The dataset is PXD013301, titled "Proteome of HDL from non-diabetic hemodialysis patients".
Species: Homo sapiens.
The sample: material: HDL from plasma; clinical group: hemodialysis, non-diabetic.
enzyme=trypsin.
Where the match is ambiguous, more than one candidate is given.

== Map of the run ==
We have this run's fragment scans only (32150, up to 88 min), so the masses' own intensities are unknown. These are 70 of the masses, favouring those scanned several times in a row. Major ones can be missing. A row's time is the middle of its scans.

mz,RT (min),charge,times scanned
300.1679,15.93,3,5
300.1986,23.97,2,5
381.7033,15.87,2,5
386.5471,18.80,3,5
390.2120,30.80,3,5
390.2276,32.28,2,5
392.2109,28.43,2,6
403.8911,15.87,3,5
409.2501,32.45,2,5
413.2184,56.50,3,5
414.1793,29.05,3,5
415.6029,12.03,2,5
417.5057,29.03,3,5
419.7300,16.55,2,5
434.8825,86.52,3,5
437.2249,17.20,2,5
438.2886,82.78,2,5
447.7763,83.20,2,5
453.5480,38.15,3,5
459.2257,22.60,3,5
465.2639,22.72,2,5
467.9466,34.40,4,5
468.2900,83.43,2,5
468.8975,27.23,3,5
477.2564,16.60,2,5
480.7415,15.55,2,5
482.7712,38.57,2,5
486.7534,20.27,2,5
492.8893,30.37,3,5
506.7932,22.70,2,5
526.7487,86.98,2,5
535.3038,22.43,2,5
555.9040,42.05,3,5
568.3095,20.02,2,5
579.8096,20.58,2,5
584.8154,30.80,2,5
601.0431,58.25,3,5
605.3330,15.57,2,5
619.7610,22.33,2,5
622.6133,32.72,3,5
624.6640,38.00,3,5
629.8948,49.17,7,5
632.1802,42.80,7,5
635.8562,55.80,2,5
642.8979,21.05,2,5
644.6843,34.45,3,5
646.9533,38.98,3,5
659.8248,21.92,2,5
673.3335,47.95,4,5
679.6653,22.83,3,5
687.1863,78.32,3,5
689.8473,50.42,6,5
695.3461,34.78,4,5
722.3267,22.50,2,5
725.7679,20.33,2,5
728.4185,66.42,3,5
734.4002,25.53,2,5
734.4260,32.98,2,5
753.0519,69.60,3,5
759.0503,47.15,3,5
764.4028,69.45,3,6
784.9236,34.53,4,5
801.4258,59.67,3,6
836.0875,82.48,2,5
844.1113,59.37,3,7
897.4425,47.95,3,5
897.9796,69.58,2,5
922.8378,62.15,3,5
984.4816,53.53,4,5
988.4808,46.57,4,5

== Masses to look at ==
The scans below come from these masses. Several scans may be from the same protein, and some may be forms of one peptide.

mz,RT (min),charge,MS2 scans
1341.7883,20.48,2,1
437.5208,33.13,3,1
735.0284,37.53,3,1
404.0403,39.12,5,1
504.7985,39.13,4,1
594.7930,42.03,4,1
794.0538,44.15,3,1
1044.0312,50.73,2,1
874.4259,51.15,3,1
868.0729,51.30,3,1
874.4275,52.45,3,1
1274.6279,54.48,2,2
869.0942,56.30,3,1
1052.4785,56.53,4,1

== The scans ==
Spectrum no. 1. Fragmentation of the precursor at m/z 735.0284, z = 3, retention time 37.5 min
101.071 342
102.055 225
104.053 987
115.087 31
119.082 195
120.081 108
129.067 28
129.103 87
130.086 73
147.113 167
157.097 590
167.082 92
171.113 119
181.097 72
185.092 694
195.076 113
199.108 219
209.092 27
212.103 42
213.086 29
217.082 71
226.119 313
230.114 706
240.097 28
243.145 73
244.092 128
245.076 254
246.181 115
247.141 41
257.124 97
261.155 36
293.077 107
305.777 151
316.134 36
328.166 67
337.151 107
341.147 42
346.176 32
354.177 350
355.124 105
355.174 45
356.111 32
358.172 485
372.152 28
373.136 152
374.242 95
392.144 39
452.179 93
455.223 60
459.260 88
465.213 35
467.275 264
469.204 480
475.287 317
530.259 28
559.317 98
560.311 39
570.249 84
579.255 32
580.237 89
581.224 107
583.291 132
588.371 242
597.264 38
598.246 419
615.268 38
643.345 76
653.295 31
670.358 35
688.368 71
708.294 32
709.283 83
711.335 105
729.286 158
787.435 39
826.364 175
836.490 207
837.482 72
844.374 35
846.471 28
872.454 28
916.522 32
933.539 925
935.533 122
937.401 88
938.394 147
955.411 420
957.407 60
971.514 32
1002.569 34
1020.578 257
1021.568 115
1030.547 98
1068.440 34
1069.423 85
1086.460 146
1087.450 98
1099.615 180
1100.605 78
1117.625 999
Ions assigned: 1117.625 y10, 104.053 imm(M), 933.539 y8, 230.114 b2, 185.092 PS internal, 157.097 PS-CO internal, 358.172 b3, 469.204 PQQD internal, 955.411 b8, 598.246 PQQDE internal, 354.177 QQP internal, 101.071 imm(Q), 475.287 y4, 226.119 QP internal, 467.275 y8++, 1020.578 y9, 245.076 DE internal, 588.371 y5, 102.055 imm(E), 199.108 PT internal, 836.490 y7, 1099.615 y10-H2O, 826.364 b7, 147.113 y1, 729.286 PQQDEM internal, 373.136 QDE internal, 938.394 b8-NH3, 1086.460 b9, 244.092 QD internal, 171.113 PT-CO internal, 246.181 y2, 120.081 imm(F), 355.124 QDE-H2O internal, 711.335 b6, 559.317 y10++, 257.124 QQ internal, 374.242 y3, 167.082 PS-H2O internal, 459.260 PTFL internal, 937.401 b8-H2O, 129.103 y1-H2O, 1069.423 b9-NH3, 1100.605 y10-NH3, 643.345 PSPTFL internal, 130.086 y1-NH3, 181.097 PT-H2O internal, 688.368 PTFLTQ internal, 217.082 DE-CO internal, 328.166 PTF-H2O internal, 455.223 b4, 212.103 b2-H2O, 341.147 b3-NH3, 560.311 PTFLT internal, 316.134 MPS internal, 1068.440 b9-H2O, 1002.569 y9-H2O, 346.176 PTF internal, 916.522 y8-NH3, 213.086 b2-NH3, 530.259 PSPTF internal, 372.152 QQD internal
Possible sequences:
#1 TQQPQQDEMPSPTFLTQVK 0.99
Source protein: Apolipoprotein C-II (APOC2, P02655)

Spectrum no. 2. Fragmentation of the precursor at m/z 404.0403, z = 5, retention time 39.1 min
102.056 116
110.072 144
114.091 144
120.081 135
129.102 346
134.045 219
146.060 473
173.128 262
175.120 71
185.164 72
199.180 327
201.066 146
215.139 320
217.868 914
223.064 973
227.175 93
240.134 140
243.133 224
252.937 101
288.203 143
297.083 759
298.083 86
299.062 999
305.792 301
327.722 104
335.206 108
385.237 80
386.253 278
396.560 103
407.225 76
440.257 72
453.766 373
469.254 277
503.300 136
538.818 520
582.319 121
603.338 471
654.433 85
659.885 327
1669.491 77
Ions assigned: 538.818 y9++, 603.338 y10++, 453.766 y7++, 659.885 y11++, 110.072 imm(H), 240.134 b2-NH3, 503.300 y8++, 120.081 b2-H2O++, 582.319 b5-NH3, 102.056 imm(E), 327.722 y5++, 654.433 y5, 385.237 y6++, 440.257 y11+++, 175.120 y1
Possible sequences:
#1 QKLQTVLEAVHDLLRPR 0.99
Source protein: Beta-parvin (PARVB, Q9HBI1)

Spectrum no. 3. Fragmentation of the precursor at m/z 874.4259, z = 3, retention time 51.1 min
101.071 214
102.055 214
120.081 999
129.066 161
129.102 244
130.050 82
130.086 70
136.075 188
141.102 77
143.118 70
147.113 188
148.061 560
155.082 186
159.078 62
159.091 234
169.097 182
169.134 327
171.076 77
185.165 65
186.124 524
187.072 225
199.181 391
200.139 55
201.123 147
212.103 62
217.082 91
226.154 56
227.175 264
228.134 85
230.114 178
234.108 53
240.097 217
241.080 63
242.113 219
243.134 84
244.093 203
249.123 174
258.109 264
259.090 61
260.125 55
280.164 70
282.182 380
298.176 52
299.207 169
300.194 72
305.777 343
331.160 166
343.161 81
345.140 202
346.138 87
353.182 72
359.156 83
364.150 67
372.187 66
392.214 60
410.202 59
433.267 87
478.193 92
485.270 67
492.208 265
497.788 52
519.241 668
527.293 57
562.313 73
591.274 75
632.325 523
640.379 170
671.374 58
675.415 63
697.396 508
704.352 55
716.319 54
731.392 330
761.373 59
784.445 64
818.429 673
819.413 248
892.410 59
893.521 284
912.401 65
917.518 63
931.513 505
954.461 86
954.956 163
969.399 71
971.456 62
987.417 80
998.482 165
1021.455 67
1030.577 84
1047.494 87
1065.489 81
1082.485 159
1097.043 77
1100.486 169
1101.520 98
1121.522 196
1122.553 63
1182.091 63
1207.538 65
Ions assigned: 120.081 imm(F), 818.429 y7, 519.241 y4, 148.061 y1, 632.325 y5, 931.513 y8, 282.182 VLS-H2O internal, 731.392 y6, 492.208 FTDQ internal, 242.113 b3-H2O, 101.071 imm(Q), 102.055 imm(E), 345.140 TDQ internal, 136.075 imm(Y), 1100.486 b11, 331.160 b4, 1082.485 b11-H2O, 478.193 b5, 346.138 FTD-H2O internal, 1030.577 y9, 130.050 y1-H2O, 343.161 DQV internal, 987.417 b10, 171.076 b2-H2O, 300.194 VLS internal, 969.399 b10-H2O, 364.150 FTD internal, 485.270 LK(+57.02)GE internal, 372.187 K(+57.02)GE internal, 259.090 y2-H2O, 260.125 b3
Possible sequences:
#1 STAAM(+15.99)STYTGIFTDQVLSVLK(+57.02)GEE 0.60
#2 STAAM(+15.99)STYTGIFTDQVLSVLKGE(+57.02)E 0.10
Source protein: Apolipoprotein C-II (APOC2, P02655), if the peptide is right

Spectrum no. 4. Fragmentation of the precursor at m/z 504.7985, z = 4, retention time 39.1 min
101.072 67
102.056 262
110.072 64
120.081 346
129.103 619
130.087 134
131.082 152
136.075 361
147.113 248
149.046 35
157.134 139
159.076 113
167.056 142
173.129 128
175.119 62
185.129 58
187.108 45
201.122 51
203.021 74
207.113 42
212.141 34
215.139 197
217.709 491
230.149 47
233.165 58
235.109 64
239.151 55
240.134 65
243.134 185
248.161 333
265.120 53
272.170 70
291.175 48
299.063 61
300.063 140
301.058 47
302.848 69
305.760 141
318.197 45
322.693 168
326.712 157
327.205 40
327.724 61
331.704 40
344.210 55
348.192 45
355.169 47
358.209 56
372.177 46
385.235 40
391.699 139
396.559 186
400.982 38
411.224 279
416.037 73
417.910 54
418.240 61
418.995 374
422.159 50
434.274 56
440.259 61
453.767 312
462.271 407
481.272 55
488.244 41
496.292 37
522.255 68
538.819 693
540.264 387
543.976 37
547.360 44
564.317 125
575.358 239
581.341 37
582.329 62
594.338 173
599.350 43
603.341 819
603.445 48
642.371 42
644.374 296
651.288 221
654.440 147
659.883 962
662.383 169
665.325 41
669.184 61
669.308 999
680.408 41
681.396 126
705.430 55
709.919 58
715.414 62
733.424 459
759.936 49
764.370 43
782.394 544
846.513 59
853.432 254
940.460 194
The same neutral mass as scan 2, at another charge and at about the same time. Shared peaks include that scan's y5, y5++, y6++, y7++, y9++, y10++, y11++ and y11+++.
Ions assigned: 659.883 y11++, 603.341 y10++, 538.819 y9++, 453.767 y7++, 102.056 imm(E), 594.338 y10-H2O++, 654.440 y5, 681.396 b6-NH3, 272.170 y2, 302.848 y7+++, 101.072 a1, 240.134 b2-NH3, 110.072 imm(H), 175.119 y1, 440.259 y11+++, 327.724 y5++, 239.151 b2-H2O, 481.272 b4-NH3, 759.936 y13++, 291.175 b5-H2O++, 599.350 b5, 680.408 b6-H2O, 385.235 y6++, 581.341 b5-H2O
Possible sequences:
#1 QKLQTVLEAVHDLLRPR 0.99
Source protein: Beta-parvin (PARVB, Q9HBI1)

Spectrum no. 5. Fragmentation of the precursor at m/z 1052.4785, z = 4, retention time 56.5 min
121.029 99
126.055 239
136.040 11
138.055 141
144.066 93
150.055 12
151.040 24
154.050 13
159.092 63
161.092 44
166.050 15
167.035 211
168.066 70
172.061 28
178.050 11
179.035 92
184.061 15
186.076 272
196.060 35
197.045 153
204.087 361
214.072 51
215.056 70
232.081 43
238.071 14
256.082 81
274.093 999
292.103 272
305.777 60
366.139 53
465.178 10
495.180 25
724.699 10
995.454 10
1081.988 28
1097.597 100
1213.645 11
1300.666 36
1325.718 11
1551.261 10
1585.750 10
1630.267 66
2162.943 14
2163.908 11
Ions assigned: none
Possible sequences: unknown

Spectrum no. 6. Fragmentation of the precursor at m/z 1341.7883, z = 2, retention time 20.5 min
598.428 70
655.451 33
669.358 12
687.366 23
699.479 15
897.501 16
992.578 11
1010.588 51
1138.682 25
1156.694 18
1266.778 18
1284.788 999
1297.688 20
Ions assigned: none
Possible sequences: not identified

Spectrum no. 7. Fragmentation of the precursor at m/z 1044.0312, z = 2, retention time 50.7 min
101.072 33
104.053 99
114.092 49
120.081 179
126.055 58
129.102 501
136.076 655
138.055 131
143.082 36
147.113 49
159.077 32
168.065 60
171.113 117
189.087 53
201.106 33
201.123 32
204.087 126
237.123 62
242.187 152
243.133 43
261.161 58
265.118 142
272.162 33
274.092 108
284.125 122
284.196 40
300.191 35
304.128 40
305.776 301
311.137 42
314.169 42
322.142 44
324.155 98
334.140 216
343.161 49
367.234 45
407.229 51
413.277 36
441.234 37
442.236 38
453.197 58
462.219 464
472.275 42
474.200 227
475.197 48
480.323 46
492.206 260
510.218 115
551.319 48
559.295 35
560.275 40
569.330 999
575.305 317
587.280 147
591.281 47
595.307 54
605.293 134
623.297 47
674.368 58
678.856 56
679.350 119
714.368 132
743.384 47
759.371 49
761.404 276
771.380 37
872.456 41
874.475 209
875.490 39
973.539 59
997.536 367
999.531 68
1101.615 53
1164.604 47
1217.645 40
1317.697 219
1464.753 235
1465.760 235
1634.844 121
Ions assigned: 136.076 imm(Y), 462.219 y4, 575.305 y5, 761.404 y7, 492.206 b5-H2O, 1464.753 y13, 1465.760 y13 M+1, 1317.697 y12, 334.140 b3-H2O, 874.475 y8, 120.081 imm(F), 242.187 LK internal, 265.118 TY internal, 605.293 b6-H2O, 1634.844 y15, 171.113 GI internal, 510.218 b5, 324.155 a3, 237.123 TY-CO internal, 973.539 y9, 261.161 IF internal, 674.368 y6, 453.197 b4, 595.307 a6, 189.087 b2, 1101.615 y10, 343.161 DQV internal, 551.319 y10++, 623.297 b6, 743.384 y7-H2O, 322.142 YTG internal, 304.128 YTG-H2O internal, 413.277 LSVL internal, 300.191 VLS internal, 272.162 TGI internal, 101.072 imm(Q), 159.077 TG internal, 201.123 LS internal
Possible sequences:
#1 STYTGIFTDQVLSVLKGEE 0.99
Source protein: Apolipoprotein C-II (APOC2, P02655)

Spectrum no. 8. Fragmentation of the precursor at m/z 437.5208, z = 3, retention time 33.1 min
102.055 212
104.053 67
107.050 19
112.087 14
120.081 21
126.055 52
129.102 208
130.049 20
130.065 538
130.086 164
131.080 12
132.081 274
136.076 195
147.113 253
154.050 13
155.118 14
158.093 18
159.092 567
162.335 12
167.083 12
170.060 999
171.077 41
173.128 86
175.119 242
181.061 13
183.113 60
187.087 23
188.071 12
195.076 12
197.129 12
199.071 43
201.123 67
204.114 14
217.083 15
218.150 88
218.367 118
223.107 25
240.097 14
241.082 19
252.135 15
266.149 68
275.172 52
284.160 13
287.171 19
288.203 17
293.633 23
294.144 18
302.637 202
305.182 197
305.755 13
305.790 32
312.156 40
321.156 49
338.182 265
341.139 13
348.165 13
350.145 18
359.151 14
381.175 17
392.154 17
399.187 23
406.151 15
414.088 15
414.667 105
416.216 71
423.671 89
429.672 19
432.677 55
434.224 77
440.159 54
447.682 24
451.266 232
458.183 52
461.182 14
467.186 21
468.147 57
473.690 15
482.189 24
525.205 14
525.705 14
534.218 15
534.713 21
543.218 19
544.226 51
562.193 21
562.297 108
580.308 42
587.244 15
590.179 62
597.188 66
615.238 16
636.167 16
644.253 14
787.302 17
Ions assigned: 159.092 imm(W), 147.113 y1, 102.055 a1, 129.102 y1-H2O, 305.182 y3, 136.076 imm(Y), 130.086 y1-NH3, 218.150 y2, 201.123 y2-NH3, 590.179 SYWE(+23.96) internal, 458.183 y4, 199.071 b2-H2O, 312.156 b3-H2O, 447.682 y7++, 482.189 y8-H2O++, 399.187 b4-H2O, 287.171 y3-H2O, 217.083 b2
Possible sequences:
#1 ESLSSYWESAK plus an aluminium ion in place of three protons (+23.958 Da), site not determined 0.90
Source protein: Apolipoprotein C-II (APOC2, P02655)

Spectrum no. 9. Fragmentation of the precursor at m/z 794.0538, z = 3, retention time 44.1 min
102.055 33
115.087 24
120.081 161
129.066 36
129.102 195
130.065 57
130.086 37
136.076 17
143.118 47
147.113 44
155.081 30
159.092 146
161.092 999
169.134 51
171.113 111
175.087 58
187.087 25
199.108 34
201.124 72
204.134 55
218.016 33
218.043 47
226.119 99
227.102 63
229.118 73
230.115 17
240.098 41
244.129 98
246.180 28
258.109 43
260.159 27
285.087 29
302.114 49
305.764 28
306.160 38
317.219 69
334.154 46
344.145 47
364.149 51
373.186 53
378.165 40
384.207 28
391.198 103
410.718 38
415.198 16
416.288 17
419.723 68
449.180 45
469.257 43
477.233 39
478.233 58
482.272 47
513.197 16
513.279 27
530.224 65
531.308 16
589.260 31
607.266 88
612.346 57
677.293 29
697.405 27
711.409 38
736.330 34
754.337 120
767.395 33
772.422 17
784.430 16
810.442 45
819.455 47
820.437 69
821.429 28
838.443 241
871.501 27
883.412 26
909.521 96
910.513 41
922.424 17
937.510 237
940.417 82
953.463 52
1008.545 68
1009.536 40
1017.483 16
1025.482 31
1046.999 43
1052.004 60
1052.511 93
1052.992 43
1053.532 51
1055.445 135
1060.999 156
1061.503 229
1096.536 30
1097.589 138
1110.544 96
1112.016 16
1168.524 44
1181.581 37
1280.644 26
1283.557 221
Ions assigned: 161.092 y2, 1061.503 b18++ M+1, 1283.557 b10, 120.081 imm(F), 1060.999 b18++, 159.092 imm(W), 1097.589 y11, 1055.445 b8, 754.337 b6, 171.113 AV internal, 391.198 b3, 226.119 b2-H2O, 244.129 b2, 1110.544 b19++, 1052.511 b18-H2O++ M+1, 607.266 b5, 940.417 b7, 229.118 DL internal, 201.124 DL-CO internal, 530.224 WDLD internal, 227.102 b2-NH3, 1052.004 b18-H2O++, 478.233 b4, 373.186 b3-H2O, 364.149 FSE internal, 302.114 WD internal, 143.118 AV-CO internal, 482.272 PEVR internal, 344.145 DLD internal, 334.154 FW internal, 449.180 FWD internal, 1168.524 b9, 306.160 FW-CO internal, 199.108 PT internal, 736.330 b6-H2O, 102.055 imm(E), 1025.482 b17++, 589.260 b5-H2O, 871.501 y9, 260.159 y3, 772.422 y8, 415.198 WDL internal
Possible sequences:
#1 DKFSEFWDLDPEVRPTSAVAA 0.99
Source protein: Apolipoprotein C-III (APOC3, P02656)

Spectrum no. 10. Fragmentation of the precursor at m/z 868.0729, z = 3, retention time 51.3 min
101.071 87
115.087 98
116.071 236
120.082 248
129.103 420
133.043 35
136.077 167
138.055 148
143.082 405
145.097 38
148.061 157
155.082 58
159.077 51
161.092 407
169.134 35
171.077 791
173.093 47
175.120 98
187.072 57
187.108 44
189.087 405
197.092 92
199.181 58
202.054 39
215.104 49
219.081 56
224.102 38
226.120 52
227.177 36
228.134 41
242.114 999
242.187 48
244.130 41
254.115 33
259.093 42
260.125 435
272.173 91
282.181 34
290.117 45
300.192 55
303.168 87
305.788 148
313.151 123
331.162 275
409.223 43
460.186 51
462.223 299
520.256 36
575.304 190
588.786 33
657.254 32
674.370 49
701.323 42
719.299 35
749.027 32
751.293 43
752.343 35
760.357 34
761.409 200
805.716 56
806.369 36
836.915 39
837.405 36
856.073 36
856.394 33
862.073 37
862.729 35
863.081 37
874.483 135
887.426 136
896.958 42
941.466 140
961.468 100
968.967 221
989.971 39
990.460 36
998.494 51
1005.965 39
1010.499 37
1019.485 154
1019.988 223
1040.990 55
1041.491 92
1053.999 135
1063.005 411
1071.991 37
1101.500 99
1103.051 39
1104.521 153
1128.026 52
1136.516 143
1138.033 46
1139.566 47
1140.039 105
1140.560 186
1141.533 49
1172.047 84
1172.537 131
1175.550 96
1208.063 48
Against scan 7, this peptide measures about 515.15 Da heavier. Shared peaks include that scan's b2, y4, y5, y6, y7 and y8.
Ions assigned: 242.114 b3-H2O, 171.077 b2-H2O, 260.125 b3, 1063.005 y19++, 161.092 a2, 189.087 b2, 143.082 AA internal, 462.223 y4, 331.162 b4, 120.082 imm(F), 1019.988 y18++ M+1, 968.967 y17++, 761.409 y7, 575.304 y5, 136.077 imm(Y), 148.061 y1, 1019.485 y18++, 1104.521 y20-CH4SO++, 1136.516 y20++, 887.426 y16++, 874.483 y8, 1053.999 y19-H2O++, 313.151 b4-H2O, 115.087 AA-CO internal, 303.168 a4, 101.071 imm(Q), 1172.047 y21++, 155.082 TA-H2O internal, 187.072 GE internal, 219.081 AM(+15.99) internal, 300.192 VLS internal, 1128.026 y20-NH3++, 226.120 TAA-H2O internal, 159.077 TG internal, 460.186 b5-H2O, 674.370 y6, 242.187 LK internal, 173.093 TA internal, 290.117 AAM(+15.99) internal, 187.108 SV internal, 259.093 y2-H2O, 244.130 TAA internal, 228.134 QV internal, 836.915 y15++, 145.097 TA-CO internal, 1010.499 y18-H2O++, 862.073 parent-H2O+++, 282.181 VLS-H2O internal
Possible sequences:
#1 STAAM(+15.99)STYTGIFTDQVLSVLKGEE plus a potassium ion in place of a proton (+37.956 Da), site not determined 0.90
Source protein: Apolipoprotein C-II (APOC2, P02655)

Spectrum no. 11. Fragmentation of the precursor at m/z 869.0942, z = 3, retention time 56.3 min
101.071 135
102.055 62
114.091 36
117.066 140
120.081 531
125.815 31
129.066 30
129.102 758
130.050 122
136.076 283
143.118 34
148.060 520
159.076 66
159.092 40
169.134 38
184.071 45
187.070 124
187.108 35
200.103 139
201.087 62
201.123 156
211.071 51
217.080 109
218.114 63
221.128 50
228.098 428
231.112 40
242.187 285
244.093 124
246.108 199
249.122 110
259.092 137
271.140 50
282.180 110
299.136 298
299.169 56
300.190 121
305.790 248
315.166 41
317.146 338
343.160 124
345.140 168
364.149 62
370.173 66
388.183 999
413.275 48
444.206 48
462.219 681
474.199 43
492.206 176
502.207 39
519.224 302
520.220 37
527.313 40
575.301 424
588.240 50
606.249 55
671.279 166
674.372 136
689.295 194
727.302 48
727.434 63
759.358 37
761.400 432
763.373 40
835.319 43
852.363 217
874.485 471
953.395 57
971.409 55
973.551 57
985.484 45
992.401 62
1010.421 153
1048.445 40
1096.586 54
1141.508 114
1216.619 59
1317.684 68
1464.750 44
Against scan 7, this peptide measures about 518.21 Da heavier. The peaks in common include that scan's y4, y5, y6, y7, y8, y9, y12 and y13. Shifted by that mass: that scan's b4 to 971.409 (b9 here), b6 to 1141.508 (b11 here).
Ions assigned: 388.183 b4, 462.219 y4, 120.081 imm(F), 148.060 y1, 874.485 y8, 761.400 y7, 228.098 b2-H2O, 575.301 y5, 317.146 b3, 519.224 b5, 299.136 b3-H2O, 242.187 LK internal, 136.076 imm(Y), 852.363 b8-H2O, 246.108 b2, 689.295 b7-H2O, 492.206 FTDQ internal, 345.140 TDQ internal, 201.123 LS internal, 1010.421 b10-H2O, 117.066 a1, 259.092 y2-H2O, 674.372 y6, 101.071 imm(Q), 187.070 GE internal, 244.093 DQ internal, 343.160 DQV internal, 130.050 y1-H2O, 300.190 VLS internal, 1141.508 b11, 249.122 FT internal, 282.180 VLS-H2O internal, 217.080 TD internal, 1317.684 y12, 370.173 b4-H2O, 159.076 TG internal, 218.114 a2, 102.055 imm(E), 364.149 FTD internal, 1216.619 y11, 973.551 y9, 953.395 b9-H2O, 606.249 b6, 971.409 b9, 221.128 FT-CO internal, 588.240 b6-H2O, 413.275 LSVL internal, 444.206 y4-H2O, 1464.750 y13, 315.166 KGE internal, 231.112 FT-H2O internal, 187.108 SV internal
Possible sequences:
#1 (+57.02)-STAAMSTYTGIFTDQVLSVLKGEE 0.75
Source protein: Apolipoprotein C-II (APOC2, P02655), if the peptide is right

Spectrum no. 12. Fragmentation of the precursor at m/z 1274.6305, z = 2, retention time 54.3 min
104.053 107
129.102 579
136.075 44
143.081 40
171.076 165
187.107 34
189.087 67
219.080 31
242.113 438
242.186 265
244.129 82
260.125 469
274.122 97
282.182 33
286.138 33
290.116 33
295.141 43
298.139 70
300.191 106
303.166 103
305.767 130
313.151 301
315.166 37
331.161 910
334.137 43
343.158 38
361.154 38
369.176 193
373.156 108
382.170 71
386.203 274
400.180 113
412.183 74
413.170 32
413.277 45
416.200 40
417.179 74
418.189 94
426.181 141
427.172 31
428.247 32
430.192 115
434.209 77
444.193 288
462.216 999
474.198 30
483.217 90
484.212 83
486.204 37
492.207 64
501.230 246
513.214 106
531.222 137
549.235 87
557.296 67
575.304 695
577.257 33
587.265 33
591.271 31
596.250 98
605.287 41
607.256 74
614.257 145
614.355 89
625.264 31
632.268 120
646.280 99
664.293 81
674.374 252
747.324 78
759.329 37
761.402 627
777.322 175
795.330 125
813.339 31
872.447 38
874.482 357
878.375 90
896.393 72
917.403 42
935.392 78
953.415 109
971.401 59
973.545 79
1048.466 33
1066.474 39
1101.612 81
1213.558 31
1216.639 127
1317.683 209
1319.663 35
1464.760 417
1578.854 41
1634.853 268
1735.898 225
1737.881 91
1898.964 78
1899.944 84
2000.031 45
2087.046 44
Against scan 7, the neutral mass is about 461.20 Da heavier. Recurring here: that scan's y6, y7, y8, y9, y10, y12, y13 and y15. Moved by the same mass: scan 7's b5 to 971.401 (b10 here).
Ions assigned: 462.216 y4, 331.161 b4, 575.304 y5, 761.402 y7, 260.125 b3, 242.113 b3-H2O, 1464.760 y13, 874.482 y8, 313.151 b4-H2O, 444.193 b5-H2O, 1634.853 y15, 242.186 LK internal, 674.374 y6, 1735.898 y16, 1317.683 y12, 171.076 b2-H2O, 531.222 b6-H2O, 1216.639 y11, 795.330 b8-H2O, 632.268 b7-H2O, 953.415 b10-H2O, 104.053 imm(M), 300.191 VLS internal, 303.166 a4, 274.122 AAM internal, 549.235 b6, 244.129 TAA internal, 1101.612 y10, 973.545 y9, 1898.964 y17, 896.393 b9-H2O, 557.296 y5-H2O, 189.087 b2, 492.207 FTDQ internal, 971.401 b10, 2000.031 y18, 413.277 LSVL internal, 136.075 imm(Y), 2087.046 b20, 143.081 AA internal, 1066.474 b11-H2O, 343.158 DQV internal, 361.154 AAMS internal, 315.166 KGE internal, 187.107 SV internal, 282.182 VLS-H2O internal, 290.116 AMS internal, 428.247 QVLS internal, 219.080 MS internal, 1213.558 b12-H2O, 813.339 b8
Possible sequences:
#1 STAAMSTYTGIFTDQVLSVLKGEE 0.99
Source protein: Apolipoprotein C-II (APOC2, P02655)

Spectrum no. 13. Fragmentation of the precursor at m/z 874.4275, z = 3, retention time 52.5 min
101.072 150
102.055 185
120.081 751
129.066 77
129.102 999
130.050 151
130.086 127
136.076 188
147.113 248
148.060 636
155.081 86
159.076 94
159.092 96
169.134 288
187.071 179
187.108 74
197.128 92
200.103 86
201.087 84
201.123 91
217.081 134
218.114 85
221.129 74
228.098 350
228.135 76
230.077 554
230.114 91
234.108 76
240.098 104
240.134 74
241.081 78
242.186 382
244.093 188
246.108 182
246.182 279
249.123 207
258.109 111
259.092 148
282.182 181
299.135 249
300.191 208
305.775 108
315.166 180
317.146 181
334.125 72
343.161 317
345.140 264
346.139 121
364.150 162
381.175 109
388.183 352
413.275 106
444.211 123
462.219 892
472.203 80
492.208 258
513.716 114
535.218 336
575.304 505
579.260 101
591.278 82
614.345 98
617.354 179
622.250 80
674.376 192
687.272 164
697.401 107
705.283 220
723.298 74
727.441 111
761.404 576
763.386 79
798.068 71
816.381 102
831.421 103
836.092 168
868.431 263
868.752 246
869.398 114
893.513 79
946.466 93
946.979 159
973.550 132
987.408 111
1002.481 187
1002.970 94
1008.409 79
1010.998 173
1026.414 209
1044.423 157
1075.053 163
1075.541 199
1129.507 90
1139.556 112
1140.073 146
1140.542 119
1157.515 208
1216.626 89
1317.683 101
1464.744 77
Relative to scan 10, this peptide measures about 19.06 Da heavier. The peaks in common include scan 10's y1, y4, y5, y6 and y7.
Ions assigned: 462.219 y4, 120.081 imm(F), 148.060 y1, 761.404 y7, 575.304 y5, 242.186 LK internal, 388.183 b4, 228.098 b2-H2O, 535.218 b5, 343.161 DQV internal, 345.140 TDQ internal, 868.431 parent-H2O+++, 492.208 FTDQ internal, 299.135 b3-H2O, 868.752 parent-NH3+++, 705.283 b7-H2O, 1026.414 b10-H2O, 300.191 VLS internal, 1157.515 b11, 249.123 FT internal, 674.376 y6, 244.093 DQ internal, 136.076 imm(Y), 102.055 imm(E), 246.108 b2, 282.182 VLS-H2O internal, 317.146 b3, 315.166 KGE internal, 187.071 GE internal, 364.150 FTD internal, 1044.423 b10, 130.050 y1-H2O, 101.072 imm(Q), 259.092 y2-H2O, 217.081 TD internal, 973.550 y9, 444.211 y4-H2O, 346.139 FTD-H2O internal, 987.408 b9, 413.275 LSVL internal, 1317.683 y12, 159.076 TG internal, 201.123 LS internal, 218.114 a2, 622.250 b6, 228.135 QV internal, 221.129 FT-CO internal, 723.298 b7, 187.108 SV internal, 334.125 y3
Possible sequences:
#1 (+57.02)-STAAM(+15.99)STYTGIFTDQVLSVLKGEE 0.75
Source protein: Apolipoprotein C-II (APOC2, P02655), if the peptide is right

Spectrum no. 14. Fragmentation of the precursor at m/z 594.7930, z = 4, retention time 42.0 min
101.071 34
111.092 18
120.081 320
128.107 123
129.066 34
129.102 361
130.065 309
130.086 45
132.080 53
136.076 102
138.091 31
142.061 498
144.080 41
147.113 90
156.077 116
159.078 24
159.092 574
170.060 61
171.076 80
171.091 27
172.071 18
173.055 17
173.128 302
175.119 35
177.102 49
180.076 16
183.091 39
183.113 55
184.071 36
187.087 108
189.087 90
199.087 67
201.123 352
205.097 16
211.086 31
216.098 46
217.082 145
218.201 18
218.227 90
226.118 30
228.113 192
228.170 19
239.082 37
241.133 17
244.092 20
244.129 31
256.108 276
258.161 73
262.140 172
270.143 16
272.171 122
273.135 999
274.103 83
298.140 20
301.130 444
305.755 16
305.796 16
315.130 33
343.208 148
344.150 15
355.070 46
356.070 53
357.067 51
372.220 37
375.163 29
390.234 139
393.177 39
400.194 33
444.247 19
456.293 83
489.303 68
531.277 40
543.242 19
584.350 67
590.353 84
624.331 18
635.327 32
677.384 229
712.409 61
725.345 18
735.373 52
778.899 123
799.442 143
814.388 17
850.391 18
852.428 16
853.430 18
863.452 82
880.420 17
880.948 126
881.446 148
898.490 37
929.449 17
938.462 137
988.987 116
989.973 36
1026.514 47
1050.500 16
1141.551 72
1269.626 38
Ions assigned: 273.135 a2, 159.092 imm(W), 301.130 b2, 129.102 y1-H2O, 201.123 VT internal, 120.081 imm(F), 173.128 VT-CO internal, 677.384 y6, 262.140 y2, 881.446 y15++ M+1, 217.082 TD internal, 390.234 y3, 938.462 y16++, 880.948 y15++, 778.899 y13++, 988.987 y17++, 136.076 imm(Y), 147.113 y1, 189.087 ST internal, 590.353 y5, 274.103 TDG internal, 863.452 y7, 171.076 ST-H2O internal, 1141.551 y9, 489.303 y4, 183.113 VT-H2O internal, 735.373 y12++, 177.102 GF-CO internal, 1026.514 y8, 130.086 y1-NH3, 1269.626 y10, 372.220 y3-H2O, 400.194 b3, 635.327 y10++, 244.129 y2-H2O, 375.163 WST internal, 444.247 SLKD internal, 228.170 VK internal, 850.391 b14++, 929.449 y16-H2O++, 173.055 DG internal, 205.097 GF internal, 852.428 y14++
Possible sequences:
#1 (+57.02)-GWVTDGFSSLKDYWSTVKDK 0.70
Source protein: Apolipoprotein C-III (APOC3, P02656), if the peptide is right

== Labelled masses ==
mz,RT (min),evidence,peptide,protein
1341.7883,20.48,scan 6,no label,-
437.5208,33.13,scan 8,ESLSSYWESAK + an aluminium ion in place of three protons (+23.958 Da) (site open),APOC2
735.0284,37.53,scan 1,TQQPQQDEMPSPTFLTQVK,APOC2
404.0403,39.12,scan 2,QKLQTVLEAVHDLLRPR,PARVB
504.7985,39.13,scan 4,QKLQTVLEAVHDLLRPR,PARVB
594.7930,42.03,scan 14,(+57.02)-GWVTDGFSSLKDYWSTVKDK (uncertain),"APOC3, if the peptide is right"
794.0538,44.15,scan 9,DKFSEFWDLDPEVRPTSAVAA,APOC3
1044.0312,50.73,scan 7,STYTGIFTDQVLSVLKGEE,APOC2
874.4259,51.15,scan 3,STAAM(+15.99)STYTGIFTDQVLSVLK(+57.02)GEE (uncertain),"APOC2, if the peptide is right"
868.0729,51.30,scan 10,"STAAM(+15.99)STYTGIFTDQVLSVLKGEE plus a potassium ion in place of a proton (+37.956 Da), site not determined",APOC2
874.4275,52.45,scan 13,(+57.02)-STAAM(+15.99)STYTGIFTDQVLSVLKGEE (uncertain),"APOC2, if the peptide is right"
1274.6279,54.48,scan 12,STAAMSTYTGIFTDQVLSVLKGEE,APOC2
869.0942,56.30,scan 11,(+57.02)-STAAMSTYTGIFTDQVLSVLKGEE (uncertain),"APOC2, if the peptide is right"
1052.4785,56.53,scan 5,no label,-

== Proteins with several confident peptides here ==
- Scans 1, 7, 8, 10 and 12: 4 peptides of Apolipoprotein C-II (APOC2, P02655). These scans cover residues 23-52 and 78-101 of its 101 residues. Scans 3, 11 and 13 may belong here too.